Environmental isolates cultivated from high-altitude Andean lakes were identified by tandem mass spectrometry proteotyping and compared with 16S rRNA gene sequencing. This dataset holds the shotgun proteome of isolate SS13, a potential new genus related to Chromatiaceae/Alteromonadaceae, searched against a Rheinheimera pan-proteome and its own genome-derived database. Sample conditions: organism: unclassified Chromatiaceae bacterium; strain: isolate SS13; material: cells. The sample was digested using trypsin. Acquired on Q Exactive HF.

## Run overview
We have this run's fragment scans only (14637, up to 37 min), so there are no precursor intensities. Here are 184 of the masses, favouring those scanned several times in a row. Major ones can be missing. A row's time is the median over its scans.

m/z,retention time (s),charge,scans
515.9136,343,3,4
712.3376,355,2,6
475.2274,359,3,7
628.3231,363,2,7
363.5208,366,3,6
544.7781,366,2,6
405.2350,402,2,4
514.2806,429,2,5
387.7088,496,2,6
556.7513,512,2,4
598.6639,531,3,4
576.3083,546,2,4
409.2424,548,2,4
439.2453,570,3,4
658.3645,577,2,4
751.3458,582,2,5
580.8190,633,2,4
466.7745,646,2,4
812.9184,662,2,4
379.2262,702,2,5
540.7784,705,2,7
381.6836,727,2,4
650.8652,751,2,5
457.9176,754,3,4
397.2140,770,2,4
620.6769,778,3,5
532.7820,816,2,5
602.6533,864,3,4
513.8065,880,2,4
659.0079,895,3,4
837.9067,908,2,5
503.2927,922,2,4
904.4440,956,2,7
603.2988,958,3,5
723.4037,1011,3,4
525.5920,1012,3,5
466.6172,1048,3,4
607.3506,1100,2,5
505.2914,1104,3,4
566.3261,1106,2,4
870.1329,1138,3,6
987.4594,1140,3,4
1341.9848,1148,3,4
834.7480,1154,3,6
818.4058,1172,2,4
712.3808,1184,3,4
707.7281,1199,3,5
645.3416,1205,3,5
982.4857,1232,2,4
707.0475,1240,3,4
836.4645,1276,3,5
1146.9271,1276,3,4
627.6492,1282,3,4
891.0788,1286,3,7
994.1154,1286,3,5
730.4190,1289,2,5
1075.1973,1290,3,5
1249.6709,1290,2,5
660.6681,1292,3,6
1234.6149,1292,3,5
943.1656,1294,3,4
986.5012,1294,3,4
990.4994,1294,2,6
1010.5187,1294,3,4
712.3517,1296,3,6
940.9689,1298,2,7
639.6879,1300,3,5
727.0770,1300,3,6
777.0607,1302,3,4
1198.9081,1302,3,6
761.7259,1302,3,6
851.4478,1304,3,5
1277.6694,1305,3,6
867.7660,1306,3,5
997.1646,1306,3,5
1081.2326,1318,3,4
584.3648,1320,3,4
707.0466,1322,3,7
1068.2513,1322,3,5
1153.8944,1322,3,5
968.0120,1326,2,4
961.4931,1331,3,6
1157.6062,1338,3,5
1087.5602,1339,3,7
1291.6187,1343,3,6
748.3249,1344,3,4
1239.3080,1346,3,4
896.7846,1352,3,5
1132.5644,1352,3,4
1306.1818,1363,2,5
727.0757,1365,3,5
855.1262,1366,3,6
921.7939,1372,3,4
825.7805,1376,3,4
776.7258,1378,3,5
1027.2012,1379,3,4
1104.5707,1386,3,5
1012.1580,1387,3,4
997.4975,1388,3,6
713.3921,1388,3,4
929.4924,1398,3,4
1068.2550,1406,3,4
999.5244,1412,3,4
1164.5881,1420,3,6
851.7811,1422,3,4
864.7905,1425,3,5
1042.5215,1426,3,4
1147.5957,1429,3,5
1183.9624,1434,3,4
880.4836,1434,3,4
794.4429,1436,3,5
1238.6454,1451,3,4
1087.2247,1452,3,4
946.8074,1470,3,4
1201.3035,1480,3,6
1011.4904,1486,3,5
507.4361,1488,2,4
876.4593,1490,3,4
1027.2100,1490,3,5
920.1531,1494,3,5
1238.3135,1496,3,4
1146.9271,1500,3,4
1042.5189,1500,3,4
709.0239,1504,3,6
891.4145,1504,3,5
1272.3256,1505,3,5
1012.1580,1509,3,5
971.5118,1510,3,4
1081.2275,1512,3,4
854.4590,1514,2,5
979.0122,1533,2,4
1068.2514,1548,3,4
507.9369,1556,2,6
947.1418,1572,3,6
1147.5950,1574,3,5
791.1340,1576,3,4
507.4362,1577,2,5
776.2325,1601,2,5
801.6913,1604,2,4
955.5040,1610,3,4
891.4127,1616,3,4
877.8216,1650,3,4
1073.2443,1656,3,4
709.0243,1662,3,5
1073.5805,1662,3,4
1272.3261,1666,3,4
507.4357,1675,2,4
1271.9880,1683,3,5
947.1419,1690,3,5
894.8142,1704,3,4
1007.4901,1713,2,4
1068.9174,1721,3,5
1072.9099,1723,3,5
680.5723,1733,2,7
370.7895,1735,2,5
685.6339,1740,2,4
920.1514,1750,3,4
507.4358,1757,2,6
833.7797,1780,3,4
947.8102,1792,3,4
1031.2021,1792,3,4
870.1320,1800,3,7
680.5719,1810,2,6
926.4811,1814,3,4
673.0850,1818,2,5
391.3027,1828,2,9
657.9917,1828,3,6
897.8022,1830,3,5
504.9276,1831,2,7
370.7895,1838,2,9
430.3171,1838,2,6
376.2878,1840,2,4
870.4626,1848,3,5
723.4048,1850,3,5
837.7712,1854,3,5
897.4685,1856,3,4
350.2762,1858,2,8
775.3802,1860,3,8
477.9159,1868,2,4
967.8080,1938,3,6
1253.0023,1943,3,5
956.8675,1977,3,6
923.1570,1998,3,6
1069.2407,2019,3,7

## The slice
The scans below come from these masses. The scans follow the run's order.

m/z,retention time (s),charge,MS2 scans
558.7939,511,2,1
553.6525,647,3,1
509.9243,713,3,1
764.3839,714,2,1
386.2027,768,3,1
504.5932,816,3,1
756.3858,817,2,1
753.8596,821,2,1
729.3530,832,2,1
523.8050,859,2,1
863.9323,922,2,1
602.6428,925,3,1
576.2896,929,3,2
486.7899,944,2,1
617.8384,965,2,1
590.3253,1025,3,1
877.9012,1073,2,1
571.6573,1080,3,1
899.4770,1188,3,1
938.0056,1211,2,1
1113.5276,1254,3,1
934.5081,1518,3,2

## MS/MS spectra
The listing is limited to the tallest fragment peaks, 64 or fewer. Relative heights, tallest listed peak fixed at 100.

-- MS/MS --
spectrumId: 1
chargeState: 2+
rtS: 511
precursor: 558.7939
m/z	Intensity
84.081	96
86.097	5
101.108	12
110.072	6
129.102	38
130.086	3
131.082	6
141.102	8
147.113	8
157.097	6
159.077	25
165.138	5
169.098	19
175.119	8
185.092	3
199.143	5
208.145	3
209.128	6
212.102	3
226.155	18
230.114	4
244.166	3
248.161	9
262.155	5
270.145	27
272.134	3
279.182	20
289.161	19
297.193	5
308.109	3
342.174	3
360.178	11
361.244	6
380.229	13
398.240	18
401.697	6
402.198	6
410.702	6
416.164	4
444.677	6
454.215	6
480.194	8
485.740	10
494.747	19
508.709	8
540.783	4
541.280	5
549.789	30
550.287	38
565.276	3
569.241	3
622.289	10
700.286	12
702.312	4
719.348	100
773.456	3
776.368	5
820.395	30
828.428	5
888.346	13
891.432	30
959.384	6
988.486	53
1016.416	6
Interpretation: KPATPGFENR
Confidence in the match: 0.99
Alternative assignments: n/a
Explained peaks:
719.348 y6+
84.081 imm. K-NH3
988.486 y9+
550.287 parent-H2O++ 13C
891.432 y8+
549.789 parent-H2O++
820.395 y7+
270.145 internal PAT
279.182 b3-H2O+
169.098 internal PA
494.747 y9++
289.161 y2+
226.155 b2+
398.240 b4+
380.229 b4-H2O+
101.108 a1+
360.178 y6++
622.289 y5+
485.740 y9-H2O++
175.119 y1+
141.102 internal PA-CO
402.198 y7-H2O++ 13C
401.697 y7-H2O++
209.128 b2-NH3+
410.702 y7++
297.193 b3+
828.428 b8+
272.134 y2-NH3+
565.276 y4+
208.145 b2-H2O+

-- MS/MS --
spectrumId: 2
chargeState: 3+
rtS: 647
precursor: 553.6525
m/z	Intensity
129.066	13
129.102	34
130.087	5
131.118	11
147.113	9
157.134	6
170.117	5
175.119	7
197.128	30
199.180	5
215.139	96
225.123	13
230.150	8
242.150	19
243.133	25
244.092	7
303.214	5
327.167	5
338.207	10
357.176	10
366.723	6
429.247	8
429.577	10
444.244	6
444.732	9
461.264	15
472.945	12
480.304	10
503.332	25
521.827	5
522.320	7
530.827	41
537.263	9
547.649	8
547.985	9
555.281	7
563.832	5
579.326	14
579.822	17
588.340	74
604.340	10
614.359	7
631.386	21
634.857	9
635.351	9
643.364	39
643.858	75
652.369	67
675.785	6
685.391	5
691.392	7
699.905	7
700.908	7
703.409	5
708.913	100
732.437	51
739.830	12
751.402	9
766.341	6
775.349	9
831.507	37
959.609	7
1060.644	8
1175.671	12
Interpretation: EILQDTKVTQSLRK
Confidence in the match: 0.99
Alternative assignments: n/a
Explained peaks:
708.913 y12++
215.139 a2+
643.858 y11-NH3++
588.340 y10++
652.369 y11++
732.437 y6+
530.827 y9++
643.364 y11-H2O++
831.507 y7+
129.102 y1-H2O+
243.133 b2+
503.332 y4+
631.386 y5+
242.150 internal LQ
579.822 y10-NH3++
579.326 y10-H2O++
225.123 b2-H2O+
472.945 y12+++
1175.671 y10+
480.304 y8++
357.176 internal LQD
338.207 b3-H2O+
547.985 parent-NH3+++
147.113 y1+
547.649 parent-H2O+++
1060.644 y9+
230.150 internal TK
614.359 y5-NH3+
244.092 internal QD
699.905 y12-H2O++
522.320 y9-NH3++
959.609 y8+
366.723 y6++
444.244 internal DTKV
303.214 y2+
130.087 y1-NH3+
521.827 y9-H2O++

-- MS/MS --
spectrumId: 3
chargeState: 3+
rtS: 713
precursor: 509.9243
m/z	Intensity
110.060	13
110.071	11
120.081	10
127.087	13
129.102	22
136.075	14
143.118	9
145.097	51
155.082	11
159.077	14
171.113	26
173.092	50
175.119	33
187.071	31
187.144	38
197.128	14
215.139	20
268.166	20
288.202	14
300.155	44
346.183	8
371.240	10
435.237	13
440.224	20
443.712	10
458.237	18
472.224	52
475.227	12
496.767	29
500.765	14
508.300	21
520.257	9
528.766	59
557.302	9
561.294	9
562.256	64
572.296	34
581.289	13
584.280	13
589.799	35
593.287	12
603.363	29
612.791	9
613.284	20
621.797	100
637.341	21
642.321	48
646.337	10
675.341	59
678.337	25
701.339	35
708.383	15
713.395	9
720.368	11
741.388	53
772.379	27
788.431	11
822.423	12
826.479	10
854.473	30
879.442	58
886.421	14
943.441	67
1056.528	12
Interpretation: ATIGEIGNAEHM(ox)LR
Confidence in the match: 0.85
Alternative assignments: ATLGEIGNAEHM(ox)LR (0.15)
The sequence fits with Ile and with Leu.
Explained peaks under the best match:
621.797 y11++
943.441 y8+
528.766 y9++
879.442 y8-CH4SO+
472.224 y8++
145.097 a2+
173.092 b2+
300.155 internal IGE
187.144 internal TI-CO
589.799 y11-CH4SO++
701.339 y5+
572.296 y4+
175.119 y1+
187.071 internal GE
496.767 y9-CH4SO++
772.379 y6+
171.113 internal IG
678.337 y12++
508.300 y4-CH4SO+
637.341 y5-CH4SO+
613.284 y11-NH3++
215.139 internal TI
268.166 b3-H2O+
440.224 y8-CH4SO++
708.383 y6-CH4SO+
886.421 y7+
159.077 internal GE-CO
288.202 y2+
197.128 internal TI-H2O
584.280 y10-H2O++
435.237 y3+
822.423 y7-CH4SO+
593.287 y10++
1056.528 y9+
110.071 imm. H
155.082 b2-H2O+
443.712 y7++
646.337 y12-CH4SO++
371.240 y3-CH4SO+
612.791 y11-H2O++
143.118 internal IG-CO
520.257 y9-NH3++

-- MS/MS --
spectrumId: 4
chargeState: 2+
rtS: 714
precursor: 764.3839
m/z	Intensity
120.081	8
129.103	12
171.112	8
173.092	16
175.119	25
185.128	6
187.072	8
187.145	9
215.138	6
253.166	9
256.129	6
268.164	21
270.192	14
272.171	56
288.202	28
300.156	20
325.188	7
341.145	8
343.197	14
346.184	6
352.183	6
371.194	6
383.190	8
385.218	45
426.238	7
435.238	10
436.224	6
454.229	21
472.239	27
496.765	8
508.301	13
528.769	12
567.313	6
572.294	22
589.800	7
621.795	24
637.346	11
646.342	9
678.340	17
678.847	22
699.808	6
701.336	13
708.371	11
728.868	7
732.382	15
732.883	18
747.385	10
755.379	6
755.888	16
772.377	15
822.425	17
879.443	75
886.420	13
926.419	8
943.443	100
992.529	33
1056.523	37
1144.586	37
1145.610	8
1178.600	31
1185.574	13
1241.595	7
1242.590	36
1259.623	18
The same neutral mass as scan 3, in a different charge state and at about the same time. Recurring here: that scan's y5+, y6+, y7+, y8+, y9+, y9++, y11++ and y12++.
Interpretation: ATIGEIGNAEHM(ox)LR
Confidence in the match: 0.85
Alternative assignments: ATLGEIGNAEHM(ox)LR (0.15)
The sequence fits with Ile and with Leu.
Explained peaks under the best match:
943.443 y8+
879.443 y8-CH4SO+
1056.523 y9+
1242.590 y11+
992.529 y9-CH4SO+
288.202 y2+
472.239 b5+
175.119 y1+
621.795 y11++
678.847 y12++ 13C
572.294 y4+
268.164 b3-H2O+
454.229 b5-H2O+
300.156 internal IGE
732.883 parent-CH4SO++ 13C
678.340 y12++
822.425 y7-CH4SO+
173.092 b2+
772.377 y6+
732.382 parent-CH4SO++
343.197 b4+
270.192 y2-H2O+
1185.574 y10+
508.301 y4-CH4SO+
886.420 y7+
701.336 y5+
528.769 y9++
637.346 y5-CH4SO+
435.238 y3+
646.342 y12-CH4SO++
187.145 internal TI-CO
926.419 y8-NH3+
187.072 internal GE
496.765 y9-CH4SO++
171.112 internal IG
325.188 b4-H2O+
589.800 y11-CH4SO++
728.868 y13++
215.138 internal TI
567.313 b6-H2O+
755.379 parent-H2O++

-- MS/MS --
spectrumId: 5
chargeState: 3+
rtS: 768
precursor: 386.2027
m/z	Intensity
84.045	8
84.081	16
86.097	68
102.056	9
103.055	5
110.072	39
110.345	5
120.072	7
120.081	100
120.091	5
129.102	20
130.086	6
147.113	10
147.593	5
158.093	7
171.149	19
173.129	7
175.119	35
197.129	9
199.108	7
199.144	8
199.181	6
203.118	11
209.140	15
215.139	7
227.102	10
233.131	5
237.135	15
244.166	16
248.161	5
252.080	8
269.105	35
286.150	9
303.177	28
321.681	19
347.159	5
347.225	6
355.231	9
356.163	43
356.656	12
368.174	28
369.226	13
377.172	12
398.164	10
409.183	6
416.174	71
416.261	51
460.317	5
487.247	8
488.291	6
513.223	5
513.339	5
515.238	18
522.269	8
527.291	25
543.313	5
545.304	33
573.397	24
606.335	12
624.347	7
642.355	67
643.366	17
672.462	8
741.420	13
Interpretation: FMHVPELQR
Confidence in the match: 0.99
Alternative assignments: n/a
Explained peaks:
120.081 imm. F
416.174 b3+
86.097 imm. L/I
642.355 y5+
416.261 y3+
110.072 imm. H
269.105 internal MH
175.119 y1+
545.304 y4+
368.174 internal MHV
303.177 y2+
527.291 y4-H2O+
321.681 y5++
515.238 b4+
237.135 internal HV
209.140 internal HV-CO
741.420 y6+
227.102 internal PE
398.164 b3-H2O+
197.129 internal VP
102.056 imm. E
286.150 y2-NH3+
487.247 a4+
84.045 imm. E-H2O
624.347 y5-H2O+
199.108 internal PE-CO
158.093 y1-NH3+

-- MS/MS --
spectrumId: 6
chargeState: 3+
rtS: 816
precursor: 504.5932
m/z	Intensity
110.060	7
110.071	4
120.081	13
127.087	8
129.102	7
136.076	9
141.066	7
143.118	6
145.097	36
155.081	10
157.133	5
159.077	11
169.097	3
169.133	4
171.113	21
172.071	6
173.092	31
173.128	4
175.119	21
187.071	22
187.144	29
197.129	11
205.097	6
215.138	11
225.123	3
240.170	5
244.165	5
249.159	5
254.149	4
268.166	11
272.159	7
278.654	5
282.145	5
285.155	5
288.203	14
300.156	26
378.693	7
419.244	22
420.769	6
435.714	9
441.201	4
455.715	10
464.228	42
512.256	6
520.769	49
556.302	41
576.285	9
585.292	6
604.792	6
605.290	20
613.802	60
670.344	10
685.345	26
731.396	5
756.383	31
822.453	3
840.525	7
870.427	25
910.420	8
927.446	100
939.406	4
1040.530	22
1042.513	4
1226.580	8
Relative to scan 3, this peptide measures about 15.99 Da lighter. The peaks in common include that scan's b2+, y1+ and y2+. Shifted by that mass, divided by the ion's charge: that scan's y3+ to 419.244, y4+ to 556.302, y5+ to 685.345, y7+ to 870.427, y7++ to 435.714.
Interpretation: ATIGEIGNAEHMLR
Confidence in the match: 0.85
Alternative assignments: ATLGEIGNAEHMLR (0.15)
The sequence fits with Ile and with Leu.
Explained peaks under the best match:
927.446 y8+
613.802 y11++
520.769 y9++
464.228 y8++
556.302 y4+
145.097 a2+
756.383 b8+
173.092 b2+
187.144 internal TI-CO
300.156 internal IGE
685.345 y5+
870.427 y7+
1040.530 y9+
419.244 y3+
187.071 internal GE
175.119 y1+
171.113 internal IG
605.290 y11-NH3++
288.203 y2+
215.138 internal TI
268.166 b3-H2O+
197.129 internal TI-H2O
159.077 internal GE-CO
155.081 b2-H2O+
670.344 y12++
455.715 y8-NH3++
435.714 y7++
576.285 y10-H2O++
910.420 y8-NH3+
378.693 y6++
272.159 internal TIG
512.256 y9-NH3++
585.292 y10++
604.792 y11-H2O++
172.071 internal GN
143.118 internal IG-CO
285.155 internal IGN
278.654 y4++
282.145 internal IGE-H2O
110.071 imm. H
254.149 internal TIG-H2O

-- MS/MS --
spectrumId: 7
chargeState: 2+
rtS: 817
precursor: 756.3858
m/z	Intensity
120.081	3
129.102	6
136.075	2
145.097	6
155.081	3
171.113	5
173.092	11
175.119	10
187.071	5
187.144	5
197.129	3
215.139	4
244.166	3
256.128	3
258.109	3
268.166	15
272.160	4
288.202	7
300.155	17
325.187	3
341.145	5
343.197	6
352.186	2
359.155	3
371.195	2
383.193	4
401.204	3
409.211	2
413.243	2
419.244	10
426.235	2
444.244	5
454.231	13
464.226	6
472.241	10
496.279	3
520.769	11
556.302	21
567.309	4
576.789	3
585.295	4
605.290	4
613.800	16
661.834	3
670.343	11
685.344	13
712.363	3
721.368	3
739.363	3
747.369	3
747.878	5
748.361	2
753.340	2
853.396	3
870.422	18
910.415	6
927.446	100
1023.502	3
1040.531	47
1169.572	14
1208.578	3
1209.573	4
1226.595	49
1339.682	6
Same neutral mass as scan 6, at another charge and at about the same time. Recurring here: scan 6's y7+, y8+, y8++, y9+, y9++, y10++, y11++ and y12++.
Interpretation: ATIGEIGNAEHMLR
Confidence in the match: 0.85
Alternative assignments: ATLGEIGNAEHMLR (0.15)
The sequence fits with Ile and with Leu.
Explained peaks under the best match:
927.446 y8+
1226.595 y11+
1040.531 y9+
556.302 y4+
870.422 y7+
300.155 internal IGE
613.800 y11++
268.166 b3-H2O+
1169.572 y10+
685.344 y5+
454.231 b5-H2O+
670.343 y12++
520.769 y9++
173.092 b2+
419.244 y3+
472.241 b5+
175.119 y1+
288.202 y2+
910.415 y8-NH3+
1339.682 y12+
145.097 a2+
464.226 y8++
343.197 b4+
747.878 parent-NH3++
171.113 internal IG
444.244 a5+
187.071 internal GE
187.144 internal TI-CO
605.290 y11-NH3++
215.139 internal TI
1209.573 y11-NH3+
272.160 internal TIG
585.295 y10++
567.309 b6-H2O+
325.187 b4-H2O+
853.396 y7-NH3+
155.081 b2-H2O+
1208.578 y11-H2O+
401.204 internal TIGE
739.363 b8-NH3+
661.834 y12-NH3++
197.129 internal TI-H2O
1023.502 y9-NH3+

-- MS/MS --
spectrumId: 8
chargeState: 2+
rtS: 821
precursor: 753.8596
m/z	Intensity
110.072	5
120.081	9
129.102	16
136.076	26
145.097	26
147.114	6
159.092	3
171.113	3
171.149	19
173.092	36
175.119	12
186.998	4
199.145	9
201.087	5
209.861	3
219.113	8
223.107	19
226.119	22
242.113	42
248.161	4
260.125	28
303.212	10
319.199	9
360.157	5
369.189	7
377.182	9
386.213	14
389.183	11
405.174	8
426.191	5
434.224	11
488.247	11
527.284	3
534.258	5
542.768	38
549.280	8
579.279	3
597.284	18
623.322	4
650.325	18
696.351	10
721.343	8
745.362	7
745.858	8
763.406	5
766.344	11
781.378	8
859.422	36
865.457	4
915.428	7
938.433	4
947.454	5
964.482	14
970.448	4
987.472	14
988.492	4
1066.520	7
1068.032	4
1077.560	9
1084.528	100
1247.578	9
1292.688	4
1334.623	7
Interpretation: TASYPQYVYDATK
Confidence in the match: 0.99
Alternative assignments: n/a
Explained peaks:
1084.528 y9+
242.113 b3-H2O+
542.768 y9++
859.422 y7+
173.092 b2+
260.125 b3+
136.076 imm. Y
145.097 a2+
226.119 internal PQ
597.284 y5+
129.102 y1-H2O+
987.472 y8+
434.224 y4+
766.344 internal PQYVYD
389.183 internal YPQ
488.247 internal PQYV
696.351 y6+
319.199 y3+
1247.578 y10+
405.174 b4-H2O+
1334.623 y11+
1066.520 y9-H2O+
147.114 y1+
534.258 y9-NH3++
970.448 y8-NH3+
248.161 y2+
579.279 y5-H2O+

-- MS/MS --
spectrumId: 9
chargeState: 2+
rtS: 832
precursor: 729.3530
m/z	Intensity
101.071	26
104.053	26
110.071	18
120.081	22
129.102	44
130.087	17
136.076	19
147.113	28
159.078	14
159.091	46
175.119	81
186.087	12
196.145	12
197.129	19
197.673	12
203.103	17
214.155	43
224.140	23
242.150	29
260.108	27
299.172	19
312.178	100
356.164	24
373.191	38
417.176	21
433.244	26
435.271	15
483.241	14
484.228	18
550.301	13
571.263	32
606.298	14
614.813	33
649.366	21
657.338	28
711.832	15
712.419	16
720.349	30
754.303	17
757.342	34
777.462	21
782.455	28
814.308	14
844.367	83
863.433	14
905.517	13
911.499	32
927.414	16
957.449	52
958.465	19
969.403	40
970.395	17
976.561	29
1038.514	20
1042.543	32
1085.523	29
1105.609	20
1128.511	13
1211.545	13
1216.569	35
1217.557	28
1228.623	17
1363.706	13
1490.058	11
Interpretation: QLMQISWSGDHR
Confidence in the match: 0.99
Alternative assignments: n/a
Explained peaks:
312.178 y2+
844.367 y7+
175.119 y1+
957.449 y8+
159.091 imm. W
214.155 a2+
373.191 b3+
1216.569 y10+
757.342 y6+
571.263 y5+
720.349 parent-H2O++
242.150 b2+
1085.523 y9+
260.108 internal MQ
104.053 imm. M
101.071 a1+
356.164 b3-NH3+
224.140 b2-H2O+
484.228 y4+
110.071 imm. H
483.241 b4-H2O+
1128.511 b10-H2O+

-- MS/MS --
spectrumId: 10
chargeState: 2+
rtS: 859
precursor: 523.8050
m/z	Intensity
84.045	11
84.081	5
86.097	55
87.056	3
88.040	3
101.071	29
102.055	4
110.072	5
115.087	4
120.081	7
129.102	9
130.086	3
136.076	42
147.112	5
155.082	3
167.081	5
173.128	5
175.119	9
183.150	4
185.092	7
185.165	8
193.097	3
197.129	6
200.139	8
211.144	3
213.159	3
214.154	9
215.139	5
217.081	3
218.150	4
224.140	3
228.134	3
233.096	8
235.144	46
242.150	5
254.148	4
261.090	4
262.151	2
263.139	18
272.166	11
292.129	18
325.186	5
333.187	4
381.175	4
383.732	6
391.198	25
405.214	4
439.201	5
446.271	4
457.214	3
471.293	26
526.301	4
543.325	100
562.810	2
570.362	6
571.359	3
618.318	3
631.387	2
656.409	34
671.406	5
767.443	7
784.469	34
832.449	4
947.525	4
Interpretation: VYQLPLASR
Confidence in the match: 0.99
Alternative assignments: n/a
Explained peaks:
543.325 y5+
86.097 imm. L/I
235.144 a2+
136.076 imm. Y
656.409 y6+
784.469 y7+
101.071 imm. Q
391.198 b3+
292.129 internal YQ
263.139 b2+
272.166 y5++
84.045 imm. Q-NH3
214.154 internal QL-CO
175.119 y1+
767.443 b7-H2O+
383.732 y7-H2O++
242.150 internal QL
947.525 y8+
526.301 y5-NH3+
446.271 y4+
183.150 internal LP-CO
333.187 y3+
405.214 internal YQL
211.144 internal LP
262.151 y2+

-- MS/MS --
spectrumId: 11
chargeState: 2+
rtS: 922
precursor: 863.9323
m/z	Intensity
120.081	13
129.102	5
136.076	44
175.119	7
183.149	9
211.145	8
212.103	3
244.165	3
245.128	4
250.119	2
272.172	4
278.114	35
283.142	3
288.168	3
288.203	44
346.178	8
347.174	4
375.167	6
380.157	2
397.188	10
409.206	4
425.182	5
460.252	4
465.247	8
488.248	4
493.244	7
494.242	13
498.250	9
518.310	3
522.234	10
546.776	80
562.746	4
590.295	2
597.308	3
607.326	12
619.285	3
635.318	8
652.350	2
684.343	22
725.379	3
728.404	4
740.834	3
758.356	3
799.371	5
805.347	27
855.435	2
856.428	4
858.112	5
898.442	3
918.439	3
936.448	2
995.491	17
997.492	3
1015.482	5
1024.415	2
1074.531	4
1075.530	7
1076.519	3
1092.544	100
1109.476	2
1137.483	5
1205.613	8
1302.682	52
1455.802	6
Interpretation: GGYFPLPPVDSGHDIR
Confidence in the match: 0.99
Alternative assignments: n/a
Explained peaks:
1092.544 y10+
546.776 y10++
1302.682 y12+
288.203 y2+
136.076 imm. Y
278.114 b3+
684.343 y6+
995.491 y9+
494.242 a5+
120.081 imm. F
607.326 a6+
397.188 a4+
522.234 b5+
183.149 internal PL-CO
498.250 y9++
635.318 b6+
211.145 internal PL
175.119 y1+
799.371 y7+
425.182 b4+
1074.531 y10-H2O+
245.128 internal FP
409.206 internal PPVD
898.442 y8+
725.379 y13++
597.308 y5+
250.119 a3+

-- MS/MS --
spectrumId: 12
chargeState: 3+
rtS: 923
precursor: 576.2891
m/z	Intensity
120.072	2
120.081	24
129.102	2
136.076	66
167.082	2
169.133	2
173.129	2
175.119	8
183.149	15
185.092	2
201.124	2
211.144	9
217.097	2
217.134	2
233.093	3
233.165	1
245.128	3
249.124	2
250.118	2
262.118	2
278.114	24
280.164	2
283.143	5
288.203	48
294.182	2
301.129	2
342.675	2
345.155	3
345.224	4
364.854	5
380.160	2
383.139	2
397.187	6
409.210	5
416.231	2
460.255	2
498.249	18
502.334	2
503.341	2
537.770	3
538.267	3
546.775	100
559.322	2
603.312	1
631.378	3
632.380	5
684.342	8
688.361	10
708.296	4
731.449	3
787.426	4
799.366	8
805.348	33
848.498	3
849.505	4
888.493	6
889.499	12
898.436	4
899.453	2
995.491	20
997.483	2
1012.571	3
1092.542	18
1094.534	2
Same neutral mass as scan 11, in a different charge state and at about the same time. The peaks in common include scan 11's y2+, y6+, y7+, y8+, y9+, y9++, y10+ and y10++.
Interpretation: GGYFPLPPVDSGHDIR
Confidence in the match: 0.99
Alternative assignments: n/a
Explained peaks:
546.775 y10++
136.076 imm. Y
288.203 y2+
120.081 imm. F
278.114 b3+
995.491 y9+
498.249 y9++
1092.542 y10+
183.149 internal PL-CO
211.144 internal PL
684.342 y6+
799.366 y7+
175.119 y1+
409.210 internal PPVD
898.436 y8+
538.267 y10-NH3++
537.770 y10-H2O++
245.128 internal FP
250.118 a3+
294.182 internal PPV
217.134 internal FP-CO
342.675 y6++
603.312 y11++
Probable second peptide in the scan: GGFTVEVDGIR, 2+, precursor 575.30. Ions: b3+ 262.118, y3+ 345.224, y4+ 460.255, y5+ 559.322, y6+ 688.361, y7+ 787.426

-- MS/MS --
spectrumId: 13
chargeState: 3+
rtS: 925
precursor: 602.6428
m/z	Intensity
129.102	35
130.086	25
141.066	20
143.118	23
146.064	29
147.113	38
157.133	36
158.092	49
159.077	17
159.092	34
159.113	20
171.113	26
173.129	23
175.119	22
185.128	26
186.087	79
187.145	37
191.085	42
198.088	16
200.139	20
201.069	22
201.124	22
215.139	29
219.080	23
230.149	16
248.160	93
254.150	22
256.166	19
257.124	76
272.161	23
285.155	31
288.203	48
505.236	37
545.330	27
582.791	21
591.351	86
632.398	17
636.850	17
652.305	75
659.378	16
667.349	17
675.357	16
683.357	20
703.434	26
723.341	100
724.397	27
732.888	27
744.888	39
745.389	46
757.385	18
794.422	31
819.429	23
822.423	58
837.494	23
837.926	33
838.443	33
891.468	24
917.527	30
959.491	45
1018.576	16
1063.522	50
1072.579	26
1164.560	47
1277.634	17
Interpretation: MSVTDSILHYNPTVTK
Confidence in the match: 0.99
Alternative assignments: n/a
Explained peaks:
248.160 y2+
745.389 y13++ 13C
959.491 y8+
191.085 a2+
744.888 y13++
147.113 y1+
129.102 y1-H2O+
794.422 y14++
545.330 y5+
1072.579 y9+
130.086 y1-NH3+
219.080 b2+
201.069 b2-H2O+
636.850 y11++
659.378 y6+
230.149 y2-H2O+

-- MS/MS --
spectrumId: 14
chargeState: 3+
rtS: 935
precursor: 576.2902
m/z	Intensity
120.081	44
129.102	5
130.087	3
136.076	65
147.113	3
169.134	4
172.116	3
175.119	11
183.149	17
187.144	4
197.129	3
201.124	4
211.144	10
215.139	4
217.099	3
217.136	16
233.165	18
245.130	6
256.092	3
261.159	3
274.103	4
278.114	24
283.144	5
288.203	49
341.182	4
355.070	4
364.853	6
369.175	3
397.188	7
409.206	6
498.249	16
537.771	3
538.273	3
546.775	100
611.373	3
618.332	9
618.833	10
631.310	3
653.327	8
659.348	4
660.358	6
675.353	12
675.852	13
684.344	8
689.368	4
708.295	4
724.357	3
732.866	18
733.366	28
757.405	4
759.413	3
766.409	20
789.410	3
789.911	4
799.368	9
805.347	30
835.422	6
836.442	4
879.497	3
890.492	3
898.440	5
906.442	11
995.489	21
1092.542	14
The same neutral mass as scan 11, at another charge and at about the same time. Recurring here: scan 11's y2+, y6+, y7+, y8+, y9+, y9++, y10+ and y10++.
Interpretation: GGYFPLPPVDSGHDIR
Confidence in the match: 0.99
Alternative assignments: n/a
Explained peaks:
546.775 y10++
136.076 imm. Y
288.203 y2+
120.081 imm. F
278.114 b3+
995.489 y9+
183.149 internal PL-CO
498.249 y9++
1092.542 y10+
175.119 y1+
211.144 internal PL
799.368 y7+
684.344 y6+
245.130 internal FP
835.422 y15++
409.206 internal PPVD
898.440 y8+
169.134 internal PV-CO
197.129 internal PV
538.273 y14+++
537.771 y10-H2O++

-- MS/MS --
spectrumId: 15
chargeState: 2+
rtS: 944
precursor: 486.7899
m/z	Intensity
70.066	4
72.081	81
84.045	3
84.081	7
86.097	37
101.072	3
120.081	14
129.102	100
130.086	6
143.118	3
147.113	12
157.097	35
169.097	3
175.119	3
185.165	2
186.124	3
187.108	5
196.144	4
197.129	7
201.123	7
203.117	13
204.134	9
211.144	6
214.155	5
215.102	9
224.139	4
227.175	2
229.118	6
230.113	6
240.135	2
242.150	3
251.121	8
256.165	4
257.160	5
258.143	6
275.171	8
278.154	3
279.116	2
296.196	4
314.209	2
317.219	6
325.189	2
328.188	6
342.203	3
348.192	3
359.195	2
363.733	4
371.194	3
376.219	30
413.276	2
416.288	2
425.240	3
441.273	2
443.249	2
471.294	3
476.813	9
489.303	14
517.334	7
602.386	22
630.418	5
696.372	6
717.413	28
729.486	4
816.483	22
Interpretation: GVVDLLTQK
Confidence in the match: 0.99
Alternative assignments: n/a
Explained peaks:
129.102 a2+
72.081 imm. V
86.097 imm. L/I
157.097 b2+
376.219 y3+
717.413 y6+
602.386 y5+
816.483 y7+
489.303 y4+
147.113 y1+
215.102 internal VD
275.171 y2+
201.123 internal DL-CO
84.081 imm. K-NH3
328.188 internal VDL
229.118 internal DL
230.113 internal TQ
258.143 y2-NH3+
130.086 y1-NH3+
257.160 y2-H2O+
187.108 internal VD-CO
256.165 b3+
471.294 y4-H2O+
101.072 imm. Q
342.203 internal DLL
84.045 imm. Q-NH3
371.194 b4+
441.273 internal VDLL
443.249 internal DLLT
227.175 internal LL
359.195 y3-NH3+

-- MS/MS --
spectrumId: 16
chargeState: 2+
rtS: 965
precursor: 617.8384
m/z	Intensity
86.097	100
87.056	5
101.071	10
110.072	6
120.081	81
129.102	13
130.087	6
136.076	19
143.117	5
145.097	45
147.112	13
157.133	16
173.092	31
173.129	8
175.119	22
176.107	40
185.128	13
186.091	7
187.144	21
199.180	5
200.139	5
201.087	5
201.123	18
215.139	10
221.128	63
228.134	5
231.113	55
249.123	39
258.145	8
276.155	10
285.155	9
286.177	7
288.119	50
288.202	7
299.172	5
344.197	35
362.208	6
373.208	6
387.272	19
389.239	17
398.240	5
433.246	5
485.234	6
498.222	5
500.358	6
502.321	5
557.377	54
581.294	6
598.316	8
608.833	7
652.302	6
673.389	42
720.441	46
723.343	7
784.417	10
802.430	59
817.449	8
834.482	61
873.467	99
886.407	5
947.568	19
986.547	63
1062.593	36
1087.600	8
Interpretation: FTLAEGNLLEK
Confidence in the match: 0.99
Alternative assignments: n/a
Explained peaks:
86.097 imm. L/I
873.467 y8+
120.081 imm. F
221.128 a2+
986.547 y9+
802.430 y7+
231.113 b2-H2O+
673.389 y6+
249.123 b2+
344.197 b3-H2O+
173.092 internal AE-CO
187.144 internal TL-CO
389.239 y3+
157.133 internal LA-CO
129.102 y1-H2O+
147.112 y1+
185.128 internal LA
215.139 internal TL
784.417 y7-H2O+
276.155 y2+
285.155 internal GNL
258.145 y2-H2O+
1087.600 y10+
608.833 parent-H2O++
286.177 internal TLA
130.087 y1-NH3+
362.208 b3+
502.321 y4+
201.087 internal AE
433.246 b4+
200.139 internal NL-CO
228.134 internal NL
398.240 internal GNLL
87.056 imm. N

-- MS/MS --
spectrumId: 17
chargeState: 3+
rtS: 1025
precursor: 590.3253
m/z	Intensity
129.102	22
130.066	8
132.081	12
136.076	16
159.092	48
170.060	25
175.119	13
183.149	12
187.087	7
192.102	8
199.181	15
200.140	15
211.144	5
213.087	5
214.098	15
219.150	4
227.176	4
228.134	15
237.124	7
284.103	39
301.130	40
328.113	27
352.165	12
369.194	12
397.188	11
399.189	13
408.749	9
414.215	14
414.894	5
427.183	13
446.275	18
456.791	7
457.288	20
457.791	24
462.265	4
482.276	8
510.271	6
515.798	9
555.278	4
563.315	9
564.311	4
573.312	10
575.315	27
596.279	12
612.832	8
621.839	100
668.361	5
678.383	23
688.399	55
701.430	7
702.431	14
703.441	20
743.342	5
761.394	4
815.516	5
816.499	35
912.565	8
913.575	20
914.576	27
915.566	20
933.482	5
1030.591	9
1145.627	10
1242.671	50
Interpretation: WNIIPDDVKLEGTIR
Confidence in the match: 0.99
Alternative assignments: n/a
Explained peaks:
621.839 y11++
688.399 y6+
1242.671 y11+
159.092 imm. W
301.130 b2+
284.103 b2-NH3+
816.499 y7+
328.113 internal PDD
575.315 y5+
678.383 y12++
915.566 y8+
446.275 y4+
199.181 internal II-CO
228.134 internal NI
200.140 internal NI-CO
414.215 b3+
175.119 y1+
427.183 internal PDDV
183.149 internal IP-CO
397.188 b3-NH3+
573.312 y10++
1145.627 y10+
1030.591 y9+
408.749 y7++
515.798 y9++
612.832 y11-H2O++
510.271 b4-NH3+
213.087 internal PD
668.361 internal PDDVKL
211.144 internal IP
555.278 internal PDDVK
227.176 internal II
564.311 y10-H2O++

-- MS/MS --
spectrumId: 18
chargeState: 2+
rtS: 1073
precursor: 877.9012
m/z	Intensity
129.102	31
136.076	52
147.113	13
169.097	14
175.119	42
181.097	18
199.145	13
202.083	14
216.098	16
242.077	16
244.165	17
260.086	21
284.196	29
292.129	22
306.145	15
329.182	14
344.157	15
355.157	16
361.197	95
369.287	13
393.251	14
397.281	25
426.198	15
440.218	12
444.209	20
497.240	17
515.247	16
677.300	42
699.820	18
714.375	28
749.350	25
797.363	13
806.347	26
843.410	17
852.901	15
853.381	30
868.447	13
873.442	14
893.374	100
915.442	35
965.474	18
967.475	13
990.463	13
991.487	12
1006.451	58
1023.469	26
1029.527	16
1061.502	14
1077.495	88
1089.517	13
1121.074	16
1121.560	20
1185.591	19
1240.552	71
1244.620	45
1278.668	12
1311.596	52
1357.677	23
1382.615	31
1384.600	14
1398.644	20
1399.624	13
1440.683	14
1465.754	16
Interpretation: DGSLAAYAISEGGSDWR
Confidence in the match: 0.95
Alternative assignments: n/a
Explained peaks:
893.374 y8+
361.197 y2+
1077.495 y10+
1240.552 y11+
1006.451 y9+
136.076 imm. Y
1311.596 y12+
677.300 y6+
175.119 y1+
1382.615 y13+
806.347 y7+
749.350 b8+
260.086 b3+
444.209 b5+
497.240 b6-H2O+
242.077 b3-H2O+
515.247 b6+
355.157 b4-H2O+
306.145 internal AAY
426.198 b5-H2O+
202.083 internal GGS
329.182 internal GSLA

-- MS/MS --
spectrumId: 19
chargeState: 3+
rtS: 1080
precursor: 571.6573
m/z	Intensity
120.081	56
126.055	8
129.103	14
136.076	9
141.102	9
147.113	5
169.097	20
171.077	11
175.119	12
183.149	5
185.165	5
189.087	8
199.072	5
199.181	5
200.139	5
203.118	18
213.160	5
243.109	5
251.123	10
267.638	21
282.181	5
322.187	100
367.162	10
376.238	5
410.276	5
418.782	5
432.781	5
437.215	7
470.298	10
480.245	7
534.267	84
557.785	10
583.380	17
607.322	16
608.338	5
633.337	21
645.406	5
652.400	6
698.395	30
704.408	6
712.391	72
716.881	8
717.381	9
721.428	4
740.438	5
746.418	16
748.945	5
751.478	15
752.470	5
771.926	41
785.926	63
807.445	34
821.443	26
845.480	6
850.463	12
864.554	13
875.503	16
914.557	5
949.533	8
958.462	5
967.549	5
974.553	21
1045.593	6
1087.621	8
Interpretation: ESPAIKIEVLVPDFR
Confidence in the match: 0.99
Alternative assignments: n/a
Explained peaks:
322.187 y2+
534.267 y4+
120.081 imm. F
633.337 y5+
267.638 y4++
169.097 internal PA
746.418 y6+
850.463 b8-H2O+
175.119 y1+
367.162 b4-H2O+
470.298 internal KIEV
141.102 internal PA-CO
949.533 b9-H2O+
189.087 a2+
1087.621 y9+
480.245 b5-H2O+
437.215 y3+
845.480 y7+
652.400 internal PAIKIE
608.338 b6-H2O+
740.438 y13-NH3++
199.072 b2-H2O+
282.181 internal PAI
410.276 internal PAIK
185.165 internal VL-CO
213.160 internal VL
967.549 b9+
748.945 y13++
721.428 b7-H2O+

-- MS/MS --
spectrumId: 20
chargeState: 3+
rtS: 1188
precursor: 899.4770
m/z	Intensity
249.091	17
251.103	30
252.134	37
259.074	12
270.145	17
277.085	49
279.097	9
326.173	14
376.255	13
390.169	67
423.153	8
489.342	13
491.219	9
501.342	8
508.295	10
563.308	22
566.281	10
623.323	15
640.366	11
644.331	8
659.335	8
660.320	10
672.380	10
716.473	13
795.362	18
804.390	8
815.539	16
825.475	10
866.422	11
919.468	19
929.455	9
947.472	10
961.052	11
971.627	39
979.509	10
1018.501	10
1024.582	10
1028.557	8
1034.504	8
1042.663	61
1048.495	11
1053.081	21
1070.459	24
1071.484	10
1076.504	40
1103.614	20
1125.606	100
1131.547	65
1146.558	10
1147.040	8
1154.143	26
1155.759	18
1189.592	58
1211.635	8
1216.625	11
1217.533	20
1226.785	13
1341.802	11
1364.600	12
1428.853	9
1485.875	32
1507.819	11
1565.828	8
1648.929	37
Interpretation: LFDHFSTVELPATIPNEIFQHLK
Confidence in the match: 0.90
Alternative assignments: n/a
Explained peaks:
1125.606 y9+
1189.592 b10+
1076.504 b9+
252.134 internal PAT-H2O
563.308 y9++
919.468 a8+
270.145 internal PAT
1507.819 y13+
947.472 b8+
672.380 y5+
660.320 b5+
508.295 y4-NH3+
929.455 b8-H2O+
1028.557 y8+

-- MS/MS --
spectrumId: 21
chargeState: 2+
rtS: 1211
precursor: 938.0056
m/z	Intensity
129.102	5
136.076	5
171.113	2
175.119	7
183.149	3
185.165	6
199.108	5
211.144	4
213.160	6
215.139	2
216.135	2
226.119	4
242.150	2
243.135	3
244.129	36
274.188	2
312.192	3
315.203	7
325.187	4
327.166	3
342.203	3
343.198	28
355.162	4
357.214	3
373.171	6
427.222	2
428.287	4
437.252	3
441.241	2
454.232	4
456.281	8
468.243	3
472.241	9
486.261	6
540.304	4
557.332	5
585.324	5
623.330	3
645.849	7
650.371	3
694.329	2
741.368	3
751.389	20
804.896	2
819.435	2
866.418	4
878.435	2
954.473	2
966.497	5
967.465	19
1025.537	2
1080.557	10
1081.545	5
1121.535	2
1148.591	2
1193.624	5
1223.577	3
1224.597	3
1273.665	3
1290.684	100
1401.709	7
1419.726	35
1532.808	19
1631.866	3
Interpretation: SGVVIEPLLTDQWYVR
Confidence in the match: 0.99
Alternative assignments: n/a
Explained peaks:
1290.684 y10+
244.129 b3+
1419.726 y11+
343.198 b4+
751.389 y5+
967.465 y7+
1532.808 y12+
1080.557 y8+
456.281 b5+
645.849 y10++
315.203 a4+
175.119 y1+
1401.709 y11-H2O+
213.160 internal VI
185.165 internal VI-CO
136.076 imm. Y
557.332 a6+
585.324 b6+
1193.624 y9+
866.418 y6+
428.287 a5+
540.304 internal PLLTD
211.144 internal PL
325.187 b4-H2O+
226.119 b3-H2O+
183.149 internal PL-CO
623.330 y4+
243.135 internal IE
1273.665 y10-NH3+
437.252 y3+
1631.866 y13+
342.203 internal VIE
216.135 a3+
274.188 y2+
215.139 internal LT

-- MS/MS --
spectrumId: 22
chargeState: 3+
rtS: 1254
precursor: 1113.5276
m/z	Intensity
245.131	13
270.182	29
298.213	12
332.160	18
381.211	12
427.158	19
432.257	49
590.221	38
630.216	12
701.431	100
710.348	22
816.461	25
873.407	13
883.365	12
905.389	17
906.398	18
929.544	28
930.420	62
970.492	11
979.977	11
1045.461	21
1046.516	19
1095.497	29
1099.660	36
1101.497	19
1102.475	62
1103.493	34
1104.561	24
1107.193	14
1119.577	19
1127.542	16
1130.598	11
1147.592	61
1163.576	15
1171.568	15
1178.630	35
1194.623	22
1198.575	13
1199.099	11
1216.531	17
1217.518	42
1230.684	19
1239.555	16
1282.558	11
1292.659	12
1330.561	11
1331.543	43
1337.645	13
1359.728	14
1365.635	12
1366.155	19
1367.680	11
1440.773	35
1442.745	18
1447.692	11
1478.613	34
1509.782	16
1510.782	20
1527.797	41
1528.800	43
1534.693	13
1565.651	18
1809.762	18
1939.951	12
Interpretation: EGSGNYGYN(deam)AATDVYGDMLEMGILDPTKVTR
Confidence in the match: 0.80
Alternative assignments: EGSGNYGYNAATDVYGDMLEMGILDPTKVTR selected as M+1 (0.10)
The extra dalton could be deamidation or an isotope peak.
Explained peaks under the best match:
701.431 y6+
590.221 b6-H2O+
1099.660 y10+
929.544 y8+
816.461 y7+
1366.155 y25++
1230.684 y11+
427.158 b5-H2O+
1127.542 y20++
1359.728 y12+
1337.645 y24++
1198.575 y22++
1447.692 y26++

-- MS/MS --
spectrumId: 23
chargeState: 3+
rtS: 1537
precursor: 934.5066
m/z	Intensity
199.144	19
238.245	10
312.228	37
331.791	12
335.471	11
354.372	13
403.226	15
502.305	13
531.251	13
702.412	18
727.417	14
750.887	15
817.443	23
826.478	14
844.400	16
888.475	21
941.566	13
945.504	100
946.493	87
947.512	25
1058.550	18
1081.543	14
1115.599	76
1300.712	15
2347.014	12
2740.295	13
Interpretation: no peptide assigned

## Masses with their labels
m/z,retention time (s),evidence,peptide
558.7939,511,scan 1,KPATPGFENR
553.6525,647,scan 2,EILQDTKVTQSLRK
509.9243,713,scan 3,ATIGEIGNAEHM(ox)LR
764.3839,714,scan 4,ATIGEIGNAEHM(ox)LR
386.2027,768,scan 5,FMHVPELQR
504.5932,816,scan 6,ATIGEIGNAEHMLR
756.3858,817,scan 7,ATIGEIGNAEHMLR
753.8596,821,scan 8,TASYPQYVYDATK
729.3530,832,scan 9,QLMQISWSGDHR
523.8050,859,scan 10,VYQLPLASR
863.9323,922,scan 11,GGYFPLPPVDSGHDIR
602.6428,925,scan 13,MSVTDSILHYNPTVTK
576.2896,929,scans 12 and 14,GGYFPLPPVDSGHDIR
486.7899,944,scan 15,GVVDLLTQK
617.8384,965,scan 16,FTLAEGNLLEK
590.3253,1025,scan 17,WNIIPDDVKLEGTIR
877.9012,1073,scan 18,DGSLAAYAISEGGSDWR
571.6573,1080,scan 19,ESPAIKIEVLVPDFR
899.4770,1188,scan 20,LFDHFSTVELPATIPNEIFQHLK
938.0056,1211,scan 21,SGVVIEPLLTDQWYVR
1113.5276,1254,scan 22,EGSGNYGYN(deam)AATDVYGDMLEMGILDPTKVTR (uncertain)
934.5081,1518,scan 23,unknown